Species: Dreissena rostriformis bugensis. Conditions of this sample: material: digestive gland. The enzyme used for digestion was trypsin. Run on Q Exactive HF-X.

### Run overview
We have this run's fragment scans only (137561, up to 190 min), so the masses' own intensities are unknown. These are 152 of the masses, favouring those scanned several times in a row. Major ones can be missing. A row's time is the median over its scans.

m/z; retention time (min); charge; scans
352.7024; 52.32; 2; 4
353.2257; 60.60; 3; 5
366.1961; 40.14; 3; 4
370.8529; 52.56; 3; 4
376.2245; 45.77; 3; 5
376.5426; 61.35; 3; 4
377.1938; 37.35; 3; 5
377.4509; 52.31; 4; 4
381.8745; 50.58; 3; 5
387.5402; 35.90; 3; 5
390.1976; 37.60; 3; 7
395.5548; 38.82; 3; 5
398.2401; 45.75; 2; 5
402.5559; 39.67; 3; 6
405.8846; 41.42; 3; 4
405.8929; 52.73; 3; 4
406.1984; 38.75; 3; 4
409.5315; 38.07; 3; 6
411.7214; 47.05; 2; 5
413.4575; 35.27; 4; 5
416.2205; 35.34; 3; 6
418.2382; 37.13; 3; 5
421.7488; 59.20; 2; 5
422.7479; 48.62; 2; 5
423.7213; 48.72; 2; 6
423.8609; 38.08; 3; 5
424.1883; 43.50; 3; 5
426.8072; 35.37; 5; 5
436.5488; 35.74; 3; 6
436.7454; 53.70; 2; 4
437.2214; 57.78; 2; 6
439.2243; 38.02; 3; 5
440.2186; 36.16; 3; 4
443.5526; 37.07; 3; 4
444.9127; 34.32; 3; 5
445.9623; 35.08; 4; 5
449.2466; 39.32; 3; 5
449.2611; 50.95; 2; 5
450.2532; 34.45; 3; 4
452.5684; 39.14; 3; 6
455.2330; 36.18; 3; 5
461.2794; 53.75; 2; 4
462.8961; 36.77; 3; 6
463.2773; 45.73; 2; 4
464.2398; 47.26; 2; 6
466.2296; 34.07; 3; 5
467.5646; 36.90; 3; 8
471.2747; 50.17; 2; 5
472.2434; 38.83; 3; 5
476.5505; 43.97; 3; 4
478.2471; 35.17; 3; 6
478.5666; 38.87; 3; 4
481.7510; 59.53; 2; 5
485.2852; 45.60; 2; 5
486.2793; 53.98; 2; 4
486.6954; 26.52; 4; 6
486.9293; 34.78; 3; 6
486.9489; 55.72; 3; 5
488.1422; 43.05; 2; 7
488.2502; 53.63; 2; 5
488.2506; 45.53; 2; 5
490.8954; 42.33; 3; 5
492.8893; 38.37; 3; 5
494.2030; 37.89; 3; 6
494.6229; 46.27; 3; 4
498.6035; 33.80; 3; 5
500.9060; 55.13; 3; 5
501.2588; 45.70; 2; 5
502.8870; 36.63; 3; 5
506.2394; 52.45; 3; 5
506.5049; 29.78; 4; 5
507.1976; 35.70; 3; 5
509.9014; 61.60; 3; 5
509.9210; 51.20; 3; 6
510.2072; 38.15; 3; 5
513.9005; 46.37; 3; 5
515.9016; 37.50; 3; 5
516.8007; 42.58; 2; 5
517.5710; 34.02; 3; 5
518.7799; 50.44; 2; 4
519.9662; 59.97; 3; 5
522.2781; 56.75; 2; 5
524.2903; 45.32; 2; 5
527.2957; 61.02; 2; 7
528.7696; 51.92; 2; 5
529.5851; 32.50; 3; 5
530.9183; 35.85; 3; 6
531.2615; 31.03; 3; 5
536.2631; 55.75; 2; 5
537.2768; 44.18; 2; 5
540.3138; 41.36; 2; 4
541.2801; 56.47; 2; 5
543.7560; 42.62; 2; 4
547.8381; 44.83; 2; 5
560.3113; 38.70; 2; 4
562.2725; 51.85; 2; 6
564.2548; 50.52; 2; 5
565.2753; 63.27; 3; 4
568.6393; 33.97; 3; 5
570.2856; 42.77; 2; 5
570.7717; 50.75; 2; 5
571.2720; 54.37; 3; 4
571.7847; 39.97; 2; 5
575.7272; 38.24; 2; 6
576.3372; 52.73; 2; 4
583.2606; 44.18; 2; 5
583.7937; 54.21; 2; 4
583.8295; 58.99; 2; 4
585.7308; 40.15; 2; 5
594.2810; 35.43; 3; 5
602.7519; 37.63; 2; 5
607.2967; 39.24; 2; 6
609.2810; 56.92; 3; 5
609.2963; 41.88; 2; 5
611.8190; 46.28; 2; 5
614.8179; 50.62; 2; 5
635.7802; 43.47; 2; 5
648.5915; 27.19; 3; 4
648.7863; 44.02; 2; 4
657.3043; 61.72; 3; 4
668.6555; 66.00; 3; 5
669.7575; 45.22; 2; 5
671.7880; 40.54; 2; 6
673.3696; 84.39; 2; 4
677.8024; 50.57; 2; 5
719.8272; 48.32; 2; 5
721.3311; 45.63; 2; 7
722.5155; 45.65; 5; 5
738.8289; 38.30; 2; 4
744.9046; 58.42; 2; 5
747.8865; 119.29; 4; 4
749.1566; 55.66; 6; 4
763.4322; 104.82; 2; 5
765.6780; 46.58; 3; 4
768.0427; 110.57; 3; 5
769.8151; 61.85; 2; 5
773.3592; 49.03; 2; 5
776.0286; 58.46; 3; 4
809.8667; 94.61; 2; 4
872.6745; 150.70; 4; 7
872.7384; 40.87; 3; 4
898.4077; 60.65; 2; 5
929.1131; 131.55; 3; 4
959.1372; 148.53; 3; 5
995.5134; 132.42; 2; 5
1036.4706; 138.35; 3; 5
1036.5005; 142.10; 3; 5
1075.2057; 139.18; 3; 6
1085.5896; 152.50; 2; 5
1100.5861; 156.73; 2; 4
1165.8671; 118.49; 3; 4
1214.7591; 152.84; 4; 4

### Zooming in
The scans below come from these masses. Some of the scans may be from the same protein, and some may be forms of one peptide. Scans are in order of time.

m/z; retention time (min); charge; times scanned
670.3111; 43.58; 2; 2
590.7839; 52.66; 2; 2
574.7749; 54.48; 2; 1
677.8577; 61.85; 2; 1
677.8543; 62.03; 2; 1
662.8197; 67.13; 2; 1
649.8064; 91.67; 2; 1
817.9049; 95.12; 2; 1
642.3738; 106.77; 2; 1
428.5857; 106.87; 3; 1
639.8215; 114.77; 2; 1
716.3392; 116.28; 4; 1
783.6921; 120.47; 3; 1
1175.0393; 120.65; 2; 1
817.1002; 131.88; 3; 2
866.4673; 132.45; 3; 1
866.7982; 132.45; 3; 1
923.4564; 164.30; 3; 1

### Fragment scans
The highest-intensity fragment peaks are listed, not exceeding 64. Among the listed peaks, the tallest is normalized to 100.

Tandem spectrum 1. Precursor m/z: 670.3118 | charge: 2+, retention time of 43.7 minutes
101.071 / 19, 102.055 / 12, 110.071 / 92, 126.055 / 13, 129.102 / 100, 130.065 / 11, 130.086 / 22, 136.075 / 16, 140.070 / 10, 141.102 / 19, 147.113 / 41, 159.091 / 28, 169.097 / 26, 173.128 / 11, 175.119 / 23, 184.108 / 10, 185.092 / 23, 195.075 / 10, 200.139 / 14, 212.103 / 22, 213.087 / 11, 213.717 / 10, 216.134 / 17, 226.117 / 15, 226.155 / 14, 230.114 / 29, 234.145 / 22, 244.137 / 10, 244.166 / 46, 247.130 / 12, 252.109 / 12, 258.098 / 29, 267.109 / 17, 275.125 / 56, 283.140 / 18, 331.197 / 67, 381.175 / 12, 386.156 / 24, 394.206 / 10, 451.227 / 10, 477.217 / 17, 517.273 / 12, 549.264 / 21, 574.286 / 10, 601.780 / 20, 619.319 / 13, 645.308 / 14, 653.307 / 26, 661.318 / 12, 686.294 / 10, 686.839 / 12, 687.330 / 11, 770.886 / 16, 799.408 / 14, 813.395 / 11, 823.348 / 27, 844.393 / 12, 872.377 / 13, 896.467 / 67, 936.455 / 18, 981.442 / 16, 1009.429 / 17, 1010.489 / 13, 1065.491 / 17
Identified fragments: y1 at 147.113 | y2 at 234.145 | y3 at 331.197 | y4 at 517.273 | y8 at 936.455 | y9 at 1065.491 | y10²⁺ at 601.780 | b2 at 275.125 | b7 at 823.348 | b8 at 1009.429 | y1-H2O at 129.102 | y1-NH3 at 130.086 | y2-H2O at 216.134 | b3-H2O at 386.156 | a2 at 247.130 | E immonium at 102.055 | H immonium at 110.071 | W immonium at 159.091
Proposed peptide: HHEGFTNWPSK
How sure: 0.99

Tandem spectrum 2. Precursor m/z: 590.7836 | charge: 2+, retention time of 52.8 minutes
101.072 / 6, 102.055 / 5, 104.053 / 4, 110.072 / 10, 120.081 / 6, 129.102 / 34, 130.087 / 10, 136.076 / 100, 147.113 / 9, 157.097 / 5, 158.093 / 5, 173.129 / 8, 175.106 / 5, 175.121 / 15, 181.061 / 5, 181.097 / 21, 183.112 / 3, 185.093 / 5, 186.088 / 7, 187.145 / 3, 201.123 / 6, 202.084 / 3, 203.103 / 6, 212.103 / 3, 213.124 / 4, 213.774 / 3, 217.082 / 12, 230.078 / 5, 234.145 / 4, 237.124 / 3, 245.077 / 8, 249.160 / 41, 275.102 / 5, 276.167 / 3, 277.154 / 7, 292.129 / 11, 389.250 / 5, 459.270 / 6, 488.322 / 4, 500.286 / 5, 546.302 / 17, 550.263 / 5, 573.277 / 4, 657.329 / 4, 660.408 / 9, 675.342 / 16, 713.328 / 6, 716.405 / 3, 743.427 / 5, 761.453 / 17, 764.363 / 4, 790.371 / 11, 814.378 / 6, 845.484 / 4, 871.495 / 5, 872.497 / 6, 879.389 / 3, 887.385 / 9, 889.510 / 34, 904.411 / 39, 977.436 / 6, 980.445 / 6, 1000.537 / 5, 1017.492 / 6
Identified fragments: y1 at 175.121 | y4 at 459.270 | y5 at 546.302 | y6 at 675.342 | y7 at 790.371 | y8 at 904.411 | y9 at 1017.492 | b2 at 277.154 | y1-NH3 at 158.093 | y6-H2O at 657.329 | y8-NH3 at 887.385 | a2 at 249.160 | int. ND-CO at 202.084 | int. ES at 217.082 | int. ND at 230.078 | int. DE at 245.077 | E immonium at 102.055 | Y immonium at 136.076
Proposed peptide: YLNDESGLNR
How sure: 0.99

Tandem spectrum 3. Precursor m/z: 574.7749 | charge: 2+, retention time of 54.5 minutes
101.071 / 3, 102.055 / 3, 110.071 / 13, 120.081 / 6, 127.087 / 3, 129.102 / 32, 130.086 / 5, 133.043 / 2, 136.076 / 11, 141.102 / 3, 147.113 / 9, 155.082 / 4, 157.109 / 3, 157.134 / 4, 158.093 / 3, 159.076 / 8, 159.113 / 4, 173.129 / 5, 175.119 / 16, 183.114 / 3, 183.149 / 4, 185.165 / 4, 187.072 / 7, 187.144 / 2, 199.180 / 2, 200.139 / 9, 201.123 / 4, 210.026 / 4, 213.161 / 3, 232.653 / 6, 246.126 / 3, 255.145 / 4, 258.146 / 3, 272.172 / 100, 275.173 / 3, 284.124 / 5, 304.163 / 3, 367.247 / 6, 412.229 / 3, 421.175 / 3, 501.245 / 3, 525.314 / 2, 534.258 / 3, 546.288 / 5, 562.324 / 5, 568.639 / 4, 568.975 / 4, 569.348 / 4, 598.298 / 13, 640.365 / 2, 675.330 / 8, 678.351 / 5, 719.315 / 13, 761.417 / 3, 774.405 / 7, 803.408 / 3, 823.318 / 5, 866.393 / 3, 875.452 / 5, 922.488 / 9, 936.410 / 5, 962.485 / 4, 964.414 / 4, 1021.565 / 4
Identified fragments: y1 at 175.119 | y2 at 304.163 | y4 at 546.288 | y5 at 675.330 | y6 at 774.405 | y7 at 875.452 | y8 at 962.485 | b2 at 187.072 | y1-H2O at 157.109 | y1-NH3 at 158.093 | a2 at 159.076 | E immonium at 102.055
Proposed peptide: DASTVEIEER
How sure: 0.90

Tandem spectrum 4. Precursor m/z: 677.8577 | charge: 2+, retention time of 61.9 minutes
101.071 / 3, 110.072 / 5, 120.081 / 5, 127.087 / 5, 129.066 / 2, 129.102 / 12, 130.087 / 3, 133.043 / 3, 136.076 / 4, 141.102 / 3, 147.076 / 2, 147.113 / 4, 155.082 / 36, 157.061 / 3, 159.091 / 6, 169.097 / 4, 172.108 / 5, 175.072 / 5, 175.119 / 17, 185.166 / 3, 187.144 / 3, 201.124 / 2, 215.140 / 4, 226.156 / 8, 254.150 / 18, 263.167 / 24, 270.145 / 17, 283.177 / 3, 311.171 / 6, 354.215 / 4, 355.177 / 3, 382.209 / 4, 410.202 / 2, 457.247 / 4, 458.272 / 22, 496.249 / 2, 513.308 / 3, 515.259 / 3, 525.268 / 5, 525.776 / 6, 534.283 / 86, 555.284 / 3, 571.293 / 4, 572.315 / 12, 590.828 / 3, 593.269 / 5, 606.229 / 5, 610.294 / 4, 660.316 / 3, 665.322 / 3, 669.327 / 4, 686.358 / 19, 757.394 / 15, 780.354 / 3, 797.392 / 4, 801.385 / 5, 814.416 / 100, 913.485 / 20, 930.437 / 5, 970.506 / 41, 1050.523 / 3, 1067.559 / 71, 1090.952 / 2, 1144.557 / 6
Identified fragments: y1 at 175.119 | y4 at 458.272 | y5 at 572.315 | y6 at 686.358 | y7 at 757.394 | y8 at 814.416 | y9 at 913.485 | y9²⁺ at 457.247 | y10 at 970.506 | y11 at 1067.559 | y11²⁺ at 534.283 | y12²⁺ at 590.828 | b2 at 175.072 | y5-NH3 at 555.284 | y6-NH3 at 669.327 | y8-NH3 at 797.392 | b2-H2O at 157.061 | b3-H2O at 270.145 | a2 at 147.076 | int. GA-CO at 101.071 | int. PG-CO at 127.087 | int. GA at 129.066 | int. PG at 155.082 | int. SL at 201.124 | int. PGV at 254.150 | int. PGVG at 311.171 | int. PGVGA at 382.209 | int. PGVGAN at 496.249
Proposed peptide: SSLPGVGANNPSVR
How sure: 0.99

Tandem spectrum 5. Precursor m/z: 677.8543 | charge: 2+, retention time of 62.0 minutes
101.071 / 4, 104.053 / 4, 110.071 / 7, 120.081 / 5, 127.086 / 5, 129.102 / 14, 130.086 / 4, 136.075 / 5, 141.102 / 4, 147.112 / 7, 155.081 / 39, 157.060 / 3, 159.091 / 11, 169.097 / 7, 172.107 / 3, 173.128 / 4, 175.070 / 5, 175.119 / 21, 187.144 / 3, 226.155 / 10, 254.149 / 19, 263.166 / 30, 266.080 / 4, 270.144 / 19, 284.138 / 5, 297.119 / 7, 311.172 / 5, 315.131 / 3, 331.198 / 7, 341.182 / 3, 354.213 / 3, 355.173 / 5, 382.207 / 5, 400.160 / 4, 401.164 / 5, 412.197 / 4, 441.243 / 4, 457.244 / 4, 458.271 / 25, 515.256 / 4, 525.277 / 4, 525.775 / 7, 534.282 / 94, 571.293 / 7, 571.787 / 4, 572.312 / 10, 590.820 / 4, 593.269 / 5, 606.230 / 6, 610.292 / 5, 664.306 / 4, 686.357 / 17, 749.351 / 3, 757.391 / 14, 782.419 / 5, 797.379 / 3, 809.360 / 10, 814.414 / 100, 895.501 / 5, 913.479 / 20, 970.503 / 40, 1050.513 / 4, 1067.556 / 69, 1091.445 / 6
The same precursor as scan 4 and at about the same time. Recurring here: scan 4's y7, y8, y9, y9²⁺, y10, y11, y11²⁺ and y12²⁺.
Identified fragments: y1 at 175.119 | y4 at 458.271 | y5 at 572.312 | y6 at 686.357 | y7 at 757.391 | y8 at 814.414 | y9 at 913.479 | y9²⁺ at 457.244 | y10 at 970.503 | y11 at 1067.556 | y11²⁺ at 534.282 | y12²⁺ at 590.820 | b2 at 175.070 | y4-NH3 at 441.243 | y11-H2O²⁺ at 525.277 | b2-H2O at 157.060 | b3-H2O at 270.144 | int. PG-CO at 127.086 | int. PG at 155.081 | int. PGV at 254.149 | int. PGVG at 311.172 | int. PGVGA at 382.207
Proposed peptide: SSLPGVGANNPSVR
How sure: 0.99

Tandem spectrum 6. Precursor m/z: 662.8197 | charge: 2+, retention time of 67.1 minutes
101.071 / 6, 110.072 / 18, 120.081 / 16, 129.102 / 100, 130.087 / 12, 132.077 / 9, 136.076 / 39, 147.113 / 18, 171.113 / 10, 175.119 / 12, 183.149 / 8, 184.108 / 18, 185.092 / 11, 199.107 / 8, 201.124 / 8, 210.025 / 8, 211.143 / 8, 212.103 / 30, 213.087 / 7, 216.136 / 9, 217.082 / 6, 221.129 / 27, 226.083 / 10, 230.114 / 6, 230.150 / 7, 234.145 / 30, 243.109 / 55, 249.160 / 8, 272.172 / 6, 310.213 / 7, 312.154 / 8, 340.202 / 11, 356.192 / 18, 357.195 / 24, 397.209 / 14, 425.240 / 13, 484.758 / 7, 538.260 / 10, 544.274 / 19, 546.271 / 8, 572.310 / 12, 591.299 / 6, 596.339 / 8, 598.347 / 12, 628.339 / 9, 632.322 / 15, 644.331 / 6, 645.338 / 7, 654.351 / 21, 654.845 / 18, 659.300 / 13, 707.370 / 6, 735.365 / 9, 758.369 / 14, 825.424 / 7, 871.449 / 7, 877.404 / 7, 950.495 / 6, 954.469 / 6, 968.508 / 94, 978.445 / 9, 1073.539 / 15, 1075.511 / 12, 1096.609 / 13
Identified fragments: y1 at 147.113 | y6 at 632.322 | y8 at 877.404 | y9 at 978.445 | y10 at 1075.511 | y10²⁺ at 538.260 | y1-H2O at 129.102 | y1-NH3 at 130.087 | a2 at 221.129 | F immonium at 120.081
Proposed peptide: TFPTMNPATSEK with an M+1 precursor
How sure: 0.80
Also possible: another sequence or form (confidence 0.20)

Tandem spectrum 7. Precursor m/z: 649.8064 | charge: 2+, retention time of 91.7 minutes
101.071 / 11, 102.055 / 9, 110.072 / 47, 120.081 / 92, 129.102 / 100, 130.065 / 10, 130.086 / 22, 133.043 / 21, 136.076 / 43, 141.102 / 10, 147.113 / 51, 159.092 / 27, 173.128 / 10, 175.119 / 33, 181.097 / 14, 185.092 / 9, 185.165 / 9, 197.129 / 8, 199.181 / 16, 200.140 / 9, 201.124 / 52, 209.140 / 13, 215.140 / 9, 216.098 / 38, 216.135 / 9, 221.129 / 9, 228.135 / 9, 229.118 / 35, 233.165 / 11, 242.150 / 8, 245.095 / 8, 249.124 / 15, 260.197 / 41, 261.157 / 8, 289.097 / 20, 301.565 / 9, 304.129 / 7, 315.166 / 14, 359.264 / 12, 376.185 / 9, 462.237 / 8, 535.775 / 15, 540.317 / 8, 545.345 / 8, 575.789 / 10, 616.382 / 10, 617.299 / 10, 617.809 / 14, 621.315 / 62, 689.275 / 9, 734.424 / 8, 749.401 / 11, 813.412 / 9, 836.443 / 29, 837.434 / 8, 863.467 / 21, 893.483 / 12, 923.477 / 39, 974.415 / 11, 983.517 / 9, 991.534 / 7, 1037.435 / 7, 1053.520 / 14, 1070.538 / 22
Identified fragments: y1 at 147.113 | y2 at 260.197 | y3 at 359.264 | y4 at 545.345 | y5 at 616.382 | y7 at 893.483 | y8 at 1053.520 | y9²⁺ at 575.789 | b2 at 245.095 | y1-H2O at 129.102 | y1-NH3 at 130.086 | b2-CH4SO at 181.097 | b6-CH4SO at 689.275 | b8-CH4SO at 974.415 | C(cam) immonium at 133.043 | Y immonium at 136.076 | W immonium at 159.092
Proposed peptide: M[Oxidation]PC[Carbamidomethyl]NYAWVLK with an M+1 precursor
How sure: 0.98

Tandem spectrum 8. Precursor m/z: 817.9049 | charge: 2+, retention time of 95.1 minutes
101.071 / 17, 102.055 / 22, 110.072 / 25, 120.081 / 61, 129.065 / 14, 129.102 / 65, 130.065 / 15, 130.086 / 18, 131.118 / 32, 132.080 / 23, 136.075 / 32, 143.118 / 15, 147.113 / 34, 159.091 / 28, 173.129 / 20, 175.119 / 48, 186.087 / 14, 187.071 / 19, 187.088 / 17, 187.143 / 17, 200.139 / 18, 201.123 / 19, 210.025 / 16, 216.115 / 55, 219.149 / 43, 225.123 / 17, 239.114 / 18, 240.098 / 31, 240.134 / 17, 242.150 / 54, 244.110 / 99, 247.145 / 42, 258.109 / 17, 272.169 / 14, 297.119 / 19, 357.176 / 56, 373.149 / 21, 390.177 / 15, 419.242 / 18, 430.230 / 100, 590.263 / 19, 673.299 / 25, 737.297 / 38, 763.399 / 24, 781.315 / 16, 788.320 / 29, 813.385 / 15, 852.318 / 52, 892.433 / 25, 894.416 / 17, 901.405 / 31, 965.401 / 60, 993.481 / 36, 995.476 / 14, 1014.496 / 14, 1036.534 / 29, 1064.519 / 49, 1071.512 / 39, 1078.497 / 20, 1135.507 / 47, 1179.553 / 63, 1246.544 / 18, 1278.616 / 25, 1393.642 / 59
Identified fragments: y1 at 175.119 | y3 at 419.242 | y6 at 763.399 | y7 at 892.433 | y8 at 993.481 | y9 at 1064.519 | y10 at 1179.553 | y11 at 1278.616 | y12 at 1393.642 | b2 at 242.150 | b3 at 357.176 | b2-NH3 at 225.123 | Q immonium at 101.071 | E immonium at 102.055
Proposed peptide: LQDVDATEC[Carbamidomethyl]AIMIR
How sure: 0.90

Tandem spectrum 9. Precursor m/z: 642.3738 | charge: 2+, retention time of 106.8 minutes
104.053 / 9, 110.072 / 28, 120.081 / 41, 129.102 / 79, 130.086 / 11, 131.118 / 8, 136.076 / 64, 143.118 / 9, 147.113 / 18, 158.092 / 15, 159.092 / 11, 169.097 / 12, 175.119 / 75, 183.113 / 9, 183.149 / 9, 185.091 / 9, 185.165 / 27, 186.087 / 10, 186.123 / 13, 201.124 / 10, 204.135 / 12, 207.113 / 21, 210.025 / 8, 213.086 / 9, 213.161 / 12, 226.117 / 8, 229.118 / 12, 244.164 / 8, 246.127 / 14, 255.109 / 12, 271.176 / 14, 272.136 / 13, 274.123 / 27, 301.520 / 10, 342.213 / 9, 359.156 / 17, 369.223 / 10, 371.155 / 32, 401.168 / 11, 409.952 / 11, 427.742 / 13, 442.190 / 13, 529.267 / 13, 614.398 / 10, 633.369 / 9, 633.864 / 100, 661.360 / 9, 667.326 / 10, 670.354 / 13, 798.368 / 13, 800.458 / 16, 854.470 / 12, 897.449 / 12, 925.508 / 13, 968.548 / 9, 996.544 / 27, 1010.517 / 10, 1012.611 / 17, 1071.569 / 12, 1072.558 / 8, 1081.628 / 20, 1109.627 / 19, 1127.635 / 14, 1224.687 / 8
Identified fragments: y1 at 175.119 | y6 at 614.398 | y8 at 800.458 | y10 at 1012.611 | y11 at 1127.635 | b2 at 272.136 | b6 at 670.354 | b8 at 854.470 | b8²⁺ at 427.742 | b9 at 925.508 | b10 at 996.544 | b11 at 1109.627 | y1-NH3 at 158.092 | y2-NH3 at 271.176 | y3-NH3 at 342.213 | b2-NH3 at 255.109 | a10 at 968.548 | a11 at 1081.628 | parent-H2O²⁺ at 633.369 | parent-NH3²⁺ at 633.864
Proposed peptide: RDLVGELAAAIR
How sure: 0.99

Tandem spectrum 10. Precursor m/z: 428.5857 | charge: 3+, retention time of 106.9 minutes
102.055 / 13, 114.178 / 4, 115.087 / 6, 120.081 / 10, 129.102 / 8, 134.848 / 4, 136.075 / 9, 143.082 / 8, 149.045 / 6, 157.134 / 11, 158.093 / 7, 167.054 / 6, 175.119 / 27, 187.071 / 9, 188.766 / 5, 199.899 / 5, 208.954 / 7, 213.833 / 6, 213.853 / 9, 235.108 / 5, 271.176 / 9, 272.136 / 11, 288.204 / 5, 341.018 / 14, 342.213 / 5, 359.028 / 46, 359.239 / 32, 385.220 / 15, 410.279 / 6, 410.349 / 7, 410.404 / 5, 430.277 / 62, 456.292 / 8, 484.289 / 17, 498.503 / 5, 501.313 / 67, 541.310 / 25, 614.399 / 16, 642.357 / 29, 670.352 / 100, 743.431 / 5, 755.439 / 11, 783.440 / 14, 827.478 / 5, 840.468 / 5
The same neutral mass as scan 9, in a different charge state and at about the same time. Recurring here: scan 9's b2, b6, y1 and y6.
Identified fragments: y1 at 175.119 | y2 at 288.204 | y3 at 359.239 | y4 at 430.277 | y5 at 501.313 | y6 at 614.399 | b2 at 272.136 | b3 at 385.220 | b4 at 484.289 | b5 at 541.310 | b6 at 670.352 | b7 at 783.440 | y1-NH3 at 158.093 | y2-NH3 at 271.176 | y3-NH3 at 342.213 | a4 at 456.292 | a6 at 642.357 | a7 at 755.439 | int. AA-CO at 115.087 | int. AA at 143.082 | int. GE at 187.071 | E immonium at 102.055
Proposed peptide: RDLVGELAAAIR
How sure: 0.99

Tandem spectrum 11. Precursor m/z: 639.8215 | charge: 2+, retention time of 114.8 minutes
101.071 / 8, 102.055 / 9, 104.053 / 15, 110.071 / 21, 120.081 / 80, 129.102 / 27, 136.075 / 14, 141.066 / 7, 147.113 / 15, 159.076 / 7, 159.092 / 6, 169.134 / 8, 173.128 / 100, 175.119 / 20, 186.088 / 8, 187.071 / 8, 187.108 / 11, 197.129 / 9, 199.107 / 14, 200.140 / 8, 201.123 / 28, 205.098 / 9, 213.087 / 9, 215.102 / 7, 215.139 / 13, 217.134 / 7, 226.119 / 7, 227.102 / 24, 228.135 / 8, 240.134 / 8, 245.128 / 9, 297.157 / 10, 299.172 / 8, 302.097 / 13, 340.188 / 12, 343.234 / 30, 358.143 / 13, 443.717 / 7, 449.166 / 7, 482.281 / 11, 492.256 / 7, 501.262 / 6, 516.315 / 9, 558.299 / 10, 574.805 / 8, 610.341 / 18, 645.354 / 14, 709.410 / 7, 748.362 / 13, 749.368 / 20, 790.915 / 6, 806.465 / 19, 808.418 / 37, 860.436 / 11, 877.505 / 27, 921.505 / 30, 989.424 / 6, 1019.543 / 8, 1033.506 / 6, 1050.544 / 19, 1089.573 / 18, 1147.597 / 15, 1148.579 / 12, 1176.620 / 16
Identified fragments: y1 at 175.119 | y4 at 516.315 | y5 at 645.354 | y6 at 808.418 | y7 at 921.505 | y8 at 1050.544 | y9 at 1147.597 | b3 at 358.143 | E immonium at 102.055 | M immonium at 104.053 | Y immonium at 136.075
Proposed peptide: MPELYELVER
How sure: 0.99

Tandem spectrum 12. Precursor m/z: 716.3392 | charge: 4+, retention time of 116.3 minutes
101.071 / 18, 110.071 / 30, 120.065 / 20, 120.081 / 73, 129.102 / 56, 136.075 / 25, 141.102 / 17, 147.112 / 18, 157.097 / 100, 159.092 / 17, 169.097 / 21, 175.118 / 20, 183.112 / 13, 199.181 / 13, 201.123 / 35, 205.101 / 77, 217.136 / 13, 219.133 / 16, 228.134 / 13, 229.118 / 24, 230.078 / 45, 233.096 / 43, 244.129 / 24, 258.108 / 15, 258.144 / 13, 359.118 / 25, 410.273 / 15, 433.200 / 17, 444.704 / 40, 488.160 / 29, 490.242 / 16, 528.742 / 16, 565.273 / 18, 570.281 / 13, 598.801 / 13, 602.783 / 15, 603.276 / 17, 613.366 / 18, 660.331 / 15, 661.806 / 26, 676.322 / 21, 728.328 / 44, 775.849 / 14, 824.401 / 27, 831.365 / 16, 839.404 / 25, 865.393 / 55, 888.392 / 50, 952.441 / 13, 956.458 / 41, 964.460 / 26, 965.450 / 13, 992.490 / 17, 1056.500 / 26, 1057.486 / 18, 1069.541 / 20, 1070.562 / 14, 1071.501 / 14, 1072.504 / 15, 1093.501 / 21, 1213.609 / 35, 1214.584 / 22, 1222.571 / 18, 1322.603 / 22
Identified fragments: y1 at 175.118 | y4 at 565.273 | y5 at 728.328 | y6 at 865.393 | y6²⁺ at 433.200 | y7 at 964.460 | y8 at 1093.501 | y10 at 1322.603 | y10²⁺ at 661.806 | b2 at 233.096 | b8 at 956.458 | b9 at 1071.501 | y13-NH3²⁺ at 831.365 | a2 at 205.101 | Q immonium at 101.071 | H immonium at 110.071 | F immonium at 120.081 | Y immonium at 136.075 | b9 13C at 1072.504
Proposed peptide: TMLITHMQDLQEVTQEVHYENFR
How sure: 0.90

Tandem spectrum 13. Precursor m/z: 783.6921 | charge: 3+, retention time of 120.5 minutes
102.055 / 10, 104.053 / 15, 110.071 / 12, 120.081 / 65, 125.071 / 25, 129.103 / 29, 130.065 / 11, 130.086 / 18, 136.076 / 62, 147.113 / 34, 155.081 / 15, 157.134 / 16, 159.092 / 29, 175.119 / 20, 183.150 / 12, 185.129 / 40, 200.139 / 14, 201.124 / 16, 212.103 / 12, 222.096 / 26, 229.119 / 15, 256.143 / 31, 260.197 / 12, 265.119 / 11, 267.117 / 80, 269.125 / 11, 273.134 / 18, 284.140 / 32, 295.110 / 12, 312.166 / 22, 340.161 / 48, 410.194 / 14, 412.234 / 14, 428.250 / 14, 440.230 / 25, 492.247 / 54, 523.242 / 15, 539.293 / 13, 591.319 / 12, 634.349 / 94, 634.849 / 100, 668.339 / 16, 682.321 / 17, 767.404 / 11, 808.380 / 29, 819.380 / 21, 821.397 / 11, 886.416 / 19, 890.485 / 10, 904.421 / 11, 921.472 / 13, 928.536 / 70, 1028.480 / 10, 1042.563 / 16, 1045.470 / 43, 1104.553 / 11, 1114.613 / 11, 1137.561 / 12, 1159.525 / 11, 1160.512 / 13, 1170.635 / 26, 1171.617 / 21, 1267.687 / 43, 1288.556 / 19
Identified fragments: y1 at 147.113 | y2 at 260.197 | y5 at 682.321 | y6 at 819.380 | y6²⁺ at 410.194 | y8 at 1045.470 | y8²⁺ at 523.242 | y9 at 1159.525 | y10 at 1288.556 | y13²⁺ at 808.380 | y15²⁺ at 886.416 | b2 at 295.110 | y1-H2O at 129.103 | y1-NH3 at 130.086 | a2 at 267.117 | int. PWGV at 440.230 | int. PWGVV at 539.293 | int. PWGVVE at 668.339 | E immonium at 102.055 | M immonium at 104.053 | H immonium at 110.071 | F immonium at 120.081 | Y immonium at 136.076 | W immonium at 159.092
Proposed peptide: MYPWGVVEVENPEHC[Carbamidomethyl]DFIK
How sure: 0.99

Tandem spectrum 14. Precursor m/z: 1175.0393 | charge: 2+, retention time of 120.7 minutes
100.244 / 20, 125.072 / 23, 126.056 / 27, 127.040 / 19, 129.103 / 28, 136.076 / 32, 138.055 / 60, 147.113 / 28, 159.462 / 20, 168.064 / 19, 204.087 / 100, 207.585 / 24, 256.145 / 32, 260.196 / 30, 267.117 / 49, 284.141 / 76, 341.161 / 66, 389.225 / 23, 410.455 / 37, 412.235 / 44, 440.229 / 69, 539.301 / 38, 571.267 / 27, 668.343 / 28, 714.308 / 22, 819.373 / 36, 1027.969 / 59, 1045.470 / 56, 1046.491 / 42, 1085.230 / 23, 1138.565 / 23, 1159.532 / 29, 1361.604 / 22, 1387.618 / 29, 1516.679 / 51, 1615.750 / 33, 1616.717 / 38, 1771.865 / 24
The same neutral mass as scan 13, in a different charge state and at about the same time. Recurring here: scan 13's y1, y2, y6, y8 and y9.
Identified fragments: y1 at 147.113 | y2 at 260.196 | y6 at 819.373 | y8 at 1045.470 | y9 at 1159.532 | y11 at 1387.618 | y12 at 1516.679 | y13 at 1615.750 | y15 at 1771.865 | y17²⁺ at 1027.969 | y1-H2O at 129.103 | y9-H2O²⁺ at 571.267 | a2 at 267.117 | int. PWG at 341.161 | int. PWGV at 440.229 | int. PWGVV at 539.301 | int. PWGVVE at 668.343 | Y immonium at 136.076
Proposed peptide: MYPWGVVEVENPEHC[Carbamidomethyl]DFIK
How sure: 0.99

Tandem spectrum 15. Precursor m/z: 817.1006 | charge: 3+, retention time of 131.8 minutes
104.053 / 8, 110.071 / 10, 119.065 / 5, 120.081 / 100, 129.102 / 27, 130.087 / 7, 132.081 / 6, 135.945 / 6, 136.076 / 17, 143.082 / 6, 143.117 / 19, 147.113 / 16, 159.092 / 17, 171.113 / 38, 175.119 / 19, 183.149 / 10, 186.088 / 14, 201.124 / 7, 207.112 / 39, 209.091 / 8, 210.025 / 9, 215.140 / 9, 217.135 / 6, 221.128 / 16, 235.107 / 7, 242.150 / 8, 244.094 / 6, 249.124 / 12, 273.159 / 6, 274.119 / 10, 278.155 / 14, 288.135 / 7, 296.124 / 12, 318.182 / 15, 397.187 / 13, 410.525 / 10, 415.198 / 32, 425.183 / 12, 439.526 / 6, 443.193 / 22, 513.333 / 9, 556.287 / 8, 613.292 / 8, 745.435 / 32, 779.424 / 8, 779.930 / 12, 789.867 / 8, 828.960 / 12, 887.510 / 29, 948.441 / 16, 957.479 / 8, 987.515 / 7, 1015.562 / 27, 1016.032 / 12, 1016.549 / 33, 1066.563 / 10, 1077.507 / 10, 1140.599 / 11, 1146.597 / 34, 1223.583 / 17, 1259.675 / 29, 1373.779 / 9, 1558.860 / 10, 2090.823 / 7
Identified fragments: y1 at 175.119 | y7 at 745.435 | y9 at 887.510 | y10 at 1015.562 | y11 at 1146.597 | y12 at 1259.675 | y15²⁺ at 779.424 | y16²⁺ at 828.960 | y19²⁺ at 987.515 | y20²⁺ at 1016.032 | y21²⁺ at 1066.563 | b2 at 171.113 | b3 at 318.182 | b11 at 1077.507 | a2 at 143.117 | int. AA at 143.082 | int. GQ at 186.088 | int. FT-CO at 221.128 | int. QI at 242.150 | int. FT at 249.124 | M immonium at 104.053 | F immonium at 120.081 | y15²⁺ 13C at 779.930
Proposed peptide: VAFTGSTEVGQIIMQAAGASNLKR
How sure: 0.99

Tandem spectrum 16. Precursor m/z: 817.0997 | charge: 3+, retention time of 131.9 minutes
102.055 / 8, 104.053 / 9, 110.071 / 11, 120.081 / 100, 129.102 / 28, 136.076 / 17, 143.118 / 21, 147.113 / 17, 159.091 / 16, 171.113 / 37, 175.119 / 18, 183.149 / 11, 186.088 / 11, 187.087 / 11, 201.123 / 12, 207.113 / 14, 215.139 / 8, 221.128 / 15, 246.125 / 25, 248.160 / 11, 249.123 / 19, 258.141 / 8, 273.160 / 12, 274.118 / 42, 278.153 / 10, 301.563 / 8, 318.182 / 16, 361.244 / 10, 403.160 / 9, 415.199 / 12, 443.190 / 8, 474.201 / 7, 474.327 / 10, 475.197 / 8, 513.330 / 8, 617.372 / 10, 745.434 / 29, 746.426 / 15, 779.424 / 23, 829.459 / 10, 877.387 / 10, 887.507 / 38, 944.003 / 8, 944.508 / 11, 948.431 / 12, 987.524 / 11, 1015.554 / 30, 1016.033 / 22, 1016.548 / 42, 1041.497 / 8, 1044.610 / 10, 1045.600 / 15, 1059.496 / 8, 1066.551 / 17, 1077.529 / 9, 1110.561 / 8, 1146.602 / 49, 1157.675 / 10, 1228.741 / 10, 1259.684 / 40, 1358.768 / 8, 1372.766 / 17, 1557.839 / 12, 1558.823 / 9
The same precursor as scan 15 and at about the same time. Shared peaks include scan 15's y9, y10, y11, y12, y15²⁺, y19²⁺, y20²⁺ and y21²⁺.
Identified fragments: y1 at 175.119 | y5 at 617.372 | y7 at 745.434 | y9 at 887.507 | y10 at 1015.554 | y11 at 1146.602 | y12 at 1259.684 | y13 at 1372.766 | y15 at 1557.839 | y15²⁺ at 779.424 | y18²⁺ at 944.003 | y19²⁺ at 987.524 | y20²⁺ at 1016.033 | y21²⁺ at 1066.551 | b2 at 171.113 | b3 at 318.182 | b11 at 1077.529 | b11-H2O at 1059.496 | a2 at 143.118 | int. GQ at 186.088 | int. FT-CO at 221.128 | int. FT at 249.123 | E immonium at 102.055 | M immonium at 104.053 | F immonium at 120.081 | y18²⁺ 13C at 944.508
Proposed peptide: VAFTGSTEVGQIIMQAAGASNLKR
How sure: 0.99

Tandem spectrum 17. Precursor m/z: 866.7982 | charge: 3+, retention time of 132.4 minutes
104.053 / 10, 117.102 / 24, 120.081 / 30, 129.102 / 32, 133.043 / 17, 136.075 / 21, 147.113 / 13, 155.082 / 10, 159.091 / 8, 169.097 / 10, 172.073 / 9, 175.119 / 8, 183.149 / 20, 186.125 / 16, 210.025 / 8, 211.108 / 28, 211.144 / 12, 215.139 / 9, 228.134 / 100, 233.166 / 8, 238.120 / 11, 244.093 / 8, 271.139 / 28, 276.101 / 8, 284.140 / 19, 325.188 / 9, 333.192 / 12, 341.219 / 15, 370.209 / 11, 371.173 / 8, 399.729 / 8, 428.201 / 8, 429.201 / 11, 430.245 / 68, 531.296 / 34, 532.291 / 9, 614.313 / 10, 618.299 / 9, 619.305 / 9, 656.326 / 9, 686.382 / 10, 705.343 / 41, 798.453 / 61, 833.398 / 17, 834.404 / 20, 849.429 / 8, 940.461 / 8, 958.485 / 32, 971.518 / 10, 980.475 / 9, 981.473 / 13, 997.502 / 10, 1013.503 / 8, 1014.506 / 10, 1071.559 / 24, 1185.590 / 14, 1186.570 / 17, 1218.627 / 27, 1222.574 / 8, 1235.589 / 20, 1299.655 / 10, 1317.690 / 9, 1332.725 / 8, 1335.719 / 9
Identified fragments: y1 at 147.113 | y2 at 333.192 | y3 at 430.245 | y4 at 531.296 | y7 at 798.453 | y7²⁺ at 399.729 | y8 at 958.485 | y9 at 1071.559 | y10 at 1218.627 | b2 at 228.134 | b3 at 341.219 | b6 at 656.326 | y1-H2O at 129.102 | y8-H2O at 940.461 | b2-NH3 at 211.108 | int. PA at 169.097 | int. PI-CO at 183.149 | int. GK at 186.125 | int. PI at 211.144 | int. TL at 215.139 | int. PW at 284.140 | int. PIN at 325.188 | int. LC[Carbamidomethyl]P at 371.173 | int. LDAE at 429.201 | F immonium at 120.081 | C(cam) immonium at 133.043 | W immonium at 159.091
Proposed peptide: VQLDAEGKPINTLFLC[Carbamidomethyl]PAVTPWK with an M+1 precursor
How sure: 0.98

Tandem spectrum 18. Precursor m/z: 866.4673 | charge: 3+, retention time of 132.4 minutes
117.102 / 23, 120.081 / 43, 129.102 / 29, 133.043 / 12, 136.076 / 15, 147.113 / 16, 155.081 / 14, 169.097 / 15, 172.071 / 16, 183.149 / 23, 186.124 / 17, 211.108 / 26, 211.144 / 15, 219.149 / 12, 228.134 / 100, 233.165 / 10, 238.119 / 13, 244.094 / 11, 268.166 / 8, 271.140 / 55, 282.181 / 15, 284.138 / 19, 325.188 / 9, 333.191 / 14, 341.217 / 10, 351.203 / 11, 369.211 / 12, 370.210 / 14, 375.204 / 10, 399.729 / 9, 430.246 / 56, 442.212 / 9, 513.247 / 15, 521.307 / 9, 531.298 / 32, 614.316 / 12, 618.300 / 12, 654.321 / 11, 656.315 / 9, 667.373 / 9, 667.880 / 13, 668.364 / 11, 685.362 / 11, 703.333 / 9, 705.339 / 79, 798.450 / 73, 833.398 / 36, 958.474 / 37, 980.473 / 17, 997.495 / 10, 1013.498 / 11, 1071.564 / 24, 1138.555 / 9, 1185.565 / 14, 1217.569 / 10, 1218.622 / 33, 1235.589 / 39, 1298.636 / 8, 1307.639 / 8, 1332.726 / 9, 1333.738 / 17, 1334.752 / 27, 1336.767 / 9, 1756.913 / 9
Identified fragments: y1 at 147.113 | y2 at 333.191 | y3 at 430.246 | y4 at 531.298 | y6²⁺ at 351.203 | y7 at 798.450 | y7²⁺ at 399.729 | y8 at 958.474 | y9 at 1071.564 | y10 at 1218.622 | b2 at 228.134 | b3 at 341.217 | b6 at 656.315 | y1-H2O at 129.102 | b2-NH3 at 211.108 | int. PAV at 268.166 | int. PIN at 325.188 | int. PAVT at 369.211 | int. LC[Carbamidomethyl]PA at 442.212 | F immonium at 120.081 | C(cam) immonium at 133.043
Proposed peptide: VQLDAEGKPINTLFLC[Carbamidomethyl]PAVTPWK
How sure: 0.99

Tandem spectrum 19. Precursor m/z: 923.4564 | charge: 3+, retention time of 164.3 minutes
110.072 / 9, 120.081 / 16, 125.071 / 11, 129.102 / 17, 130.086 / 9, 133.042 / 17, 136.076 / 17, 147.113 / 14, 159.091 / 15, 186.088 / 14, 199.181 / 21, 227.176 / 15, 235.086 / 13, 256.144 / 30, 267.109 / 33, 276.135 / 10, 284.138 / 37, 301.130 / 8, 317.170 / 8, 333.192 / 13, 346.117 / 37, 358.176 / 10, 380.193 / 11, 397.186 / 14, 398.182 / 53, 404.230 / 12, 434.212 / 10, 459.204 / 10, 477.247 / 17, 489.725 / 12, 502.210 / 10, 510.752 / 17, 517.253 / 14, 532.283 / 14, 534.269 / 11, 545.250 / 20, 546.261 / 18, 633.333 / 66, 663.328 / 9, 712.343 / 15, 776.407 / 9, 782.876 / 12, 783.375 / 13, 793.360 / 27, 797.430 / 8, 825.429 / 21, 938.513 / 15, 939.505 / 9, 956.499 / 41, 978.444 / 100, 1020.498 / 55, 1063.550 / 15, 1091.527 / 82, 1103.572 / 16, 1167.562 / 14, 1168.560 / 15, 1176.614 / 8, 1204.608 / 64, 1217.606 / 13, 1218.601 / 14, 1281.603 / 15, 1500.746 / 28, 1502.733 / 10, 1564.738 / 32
Identified fragments: y1 at 147.113 | y2 at 333.192 | y12 at 1564.738 | y12²⁺ at 782.876 | b2 at 267.109 | b6 at 633.333 | b6²⁺ at 317.170 | b7 at 793.360 | b7²⁺ at 397.186 | b9 at 978.444 | b9²⁺ at 489.725 | b10 at 1091.527 | b10²⁺ at 546.261 | b11 at 1204.608 | b21²⁺ at 1218.601 | y1-H2O at 129.102 | y1-NH3 at 130.086 | a11 at 1176.614 | int. GQ at 186.088 | int. II-CO at 199.181 | int. II at 227.176 | int. PW-CO at 256.144 | int. PW at 284.138 | int. C[Carbamidomethyl]GQ at 346.117 | int. IC[Carbamidomethyl]GQ at 459.204 | H immonium at 110.072 | F immonium at 120.081 | C(cam) immonium at 133.042 | Y immonium at 136.076 | W immonium at 159.091 | y12²⁺ 13C at 783.375
Proposed peptide: HEPVGIC[Carbamidomethyl]GQIIPWN[Ammonia-loss]YPFVMLTWK
How sure: 0.30
Also possible: another sequence or form (confidence 0.70)

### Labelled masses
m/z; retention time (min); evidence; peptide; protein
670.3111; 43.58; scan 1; HHEGFTNWPSK; alpha-L-fucosidase (A0A9D4J5Y6)
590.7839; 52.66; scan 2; YLNDESGLNR; Septin (A0A9D4N610)
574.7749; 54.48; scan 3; DASTVEIEER; Septin (A0A9D4N610)
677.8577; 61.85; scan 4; SSLPGVGANNPSVR; Acid sphingomyelinase-like phosphodiesterase 3b (A0A9D4L1B8)
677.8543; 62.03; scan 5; SSLPGVGANNPSVR; Acid sphingomyelinase-like phosphodiesterase 3b (A0A9D4L1B8)
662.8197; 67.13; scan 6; TFPTMNPATSEK with an M+1 precursor (uncertain); Omega-crystallin (A0A9D4K2E0), if the peptide is right
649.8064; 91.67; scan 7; M[Oxidation]PC[Carbamidomethyl]NYAWVLK with an M+1 precursor; alpha-L-fucosidase (A0A9D4J5Y6)
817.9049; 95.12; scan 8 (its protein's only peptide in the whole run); LQDVDATEC[Carbamidomethyl]AIMIR; ATP synthase subunit s, mitochondrial (A0A9D4RPZ6) (rests on one peptide)
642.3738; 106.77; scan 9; RDLVGELAAAIR; alpha-L-fucosidase (A0A9D4J5Y6)
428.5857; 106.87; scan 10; RDLVGELAAAIR; alpha-L-fucosidase (A0A9D4J5Y6)
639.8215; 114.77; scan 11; MPELYELVER; alpha-L-fucosidase (A0A9D4J5Y6)
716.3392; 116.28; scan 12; TMLITHMQDLQEVTQEVHYENFR; Septin (A0A9D4N610)
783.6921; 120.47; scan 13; MYPWGVVEVENPEHC[Carbamidomethyl]DFIK; Septin (A0A9D4N610)
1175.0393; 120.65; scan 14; MYPWGVVEVENPEHC[Carbamidomethyl]DFIK; Septin (A0A9D4N610)
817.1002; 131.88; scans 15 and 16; VAFTGSTEVGQIIMQAAGASNLKR; Omega-crystallin (A0A9D4K2E0)
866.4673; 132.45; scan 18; VQLDAEGKPINTLFLC[Carbamidomethyl]PAVTPWK; Acid sphingomyelinase-like phosphodiesterase 3b (A0A9D4L1B8)
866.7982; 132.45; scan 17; VQLDAEGKPINTLFLC[Carbamidomethyl]PAVTPWK with an M+1 precursor; Acid sphingomyelinase-like phosphodiesterase 3b (A0A9D4L1B8)
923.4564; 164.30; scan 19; HEPVGIC[Carbamidomethyl]GQIIPWN[Ammonia-loss]YPFVMLTWK (only a guess); Omega-crystallin (A0A9D4K2E0), if the peptide is right

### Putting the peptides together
- Scans 1, 7, 9, 10 and 11: 4 peptides of alpha-L-fucosidase (DPMN_150076, A0A9D4J5Y6, Dreissena polymorpha). These scans cover residues 108-118, 132-143, 183-192 and 429-438 of its 454 residues.
- Scans 2, 3, 12, 13 and 14: 4 peptides of Septin (DPMN_013762, A0A9D4N610, Dreissena polymorpha). These scans cover residues 137-146, 184-193, 312-330 and 333-355 of its 432 residues.
- Scans 4, 5, 17 and 18: 2 peptides of Acid sphingomyelinase-like phosphodiesterase 3b (DPMN_091275, A0A9D4L1B8, Dreissena polymorpha). These scans cover residues 286-322 of its 509 residues.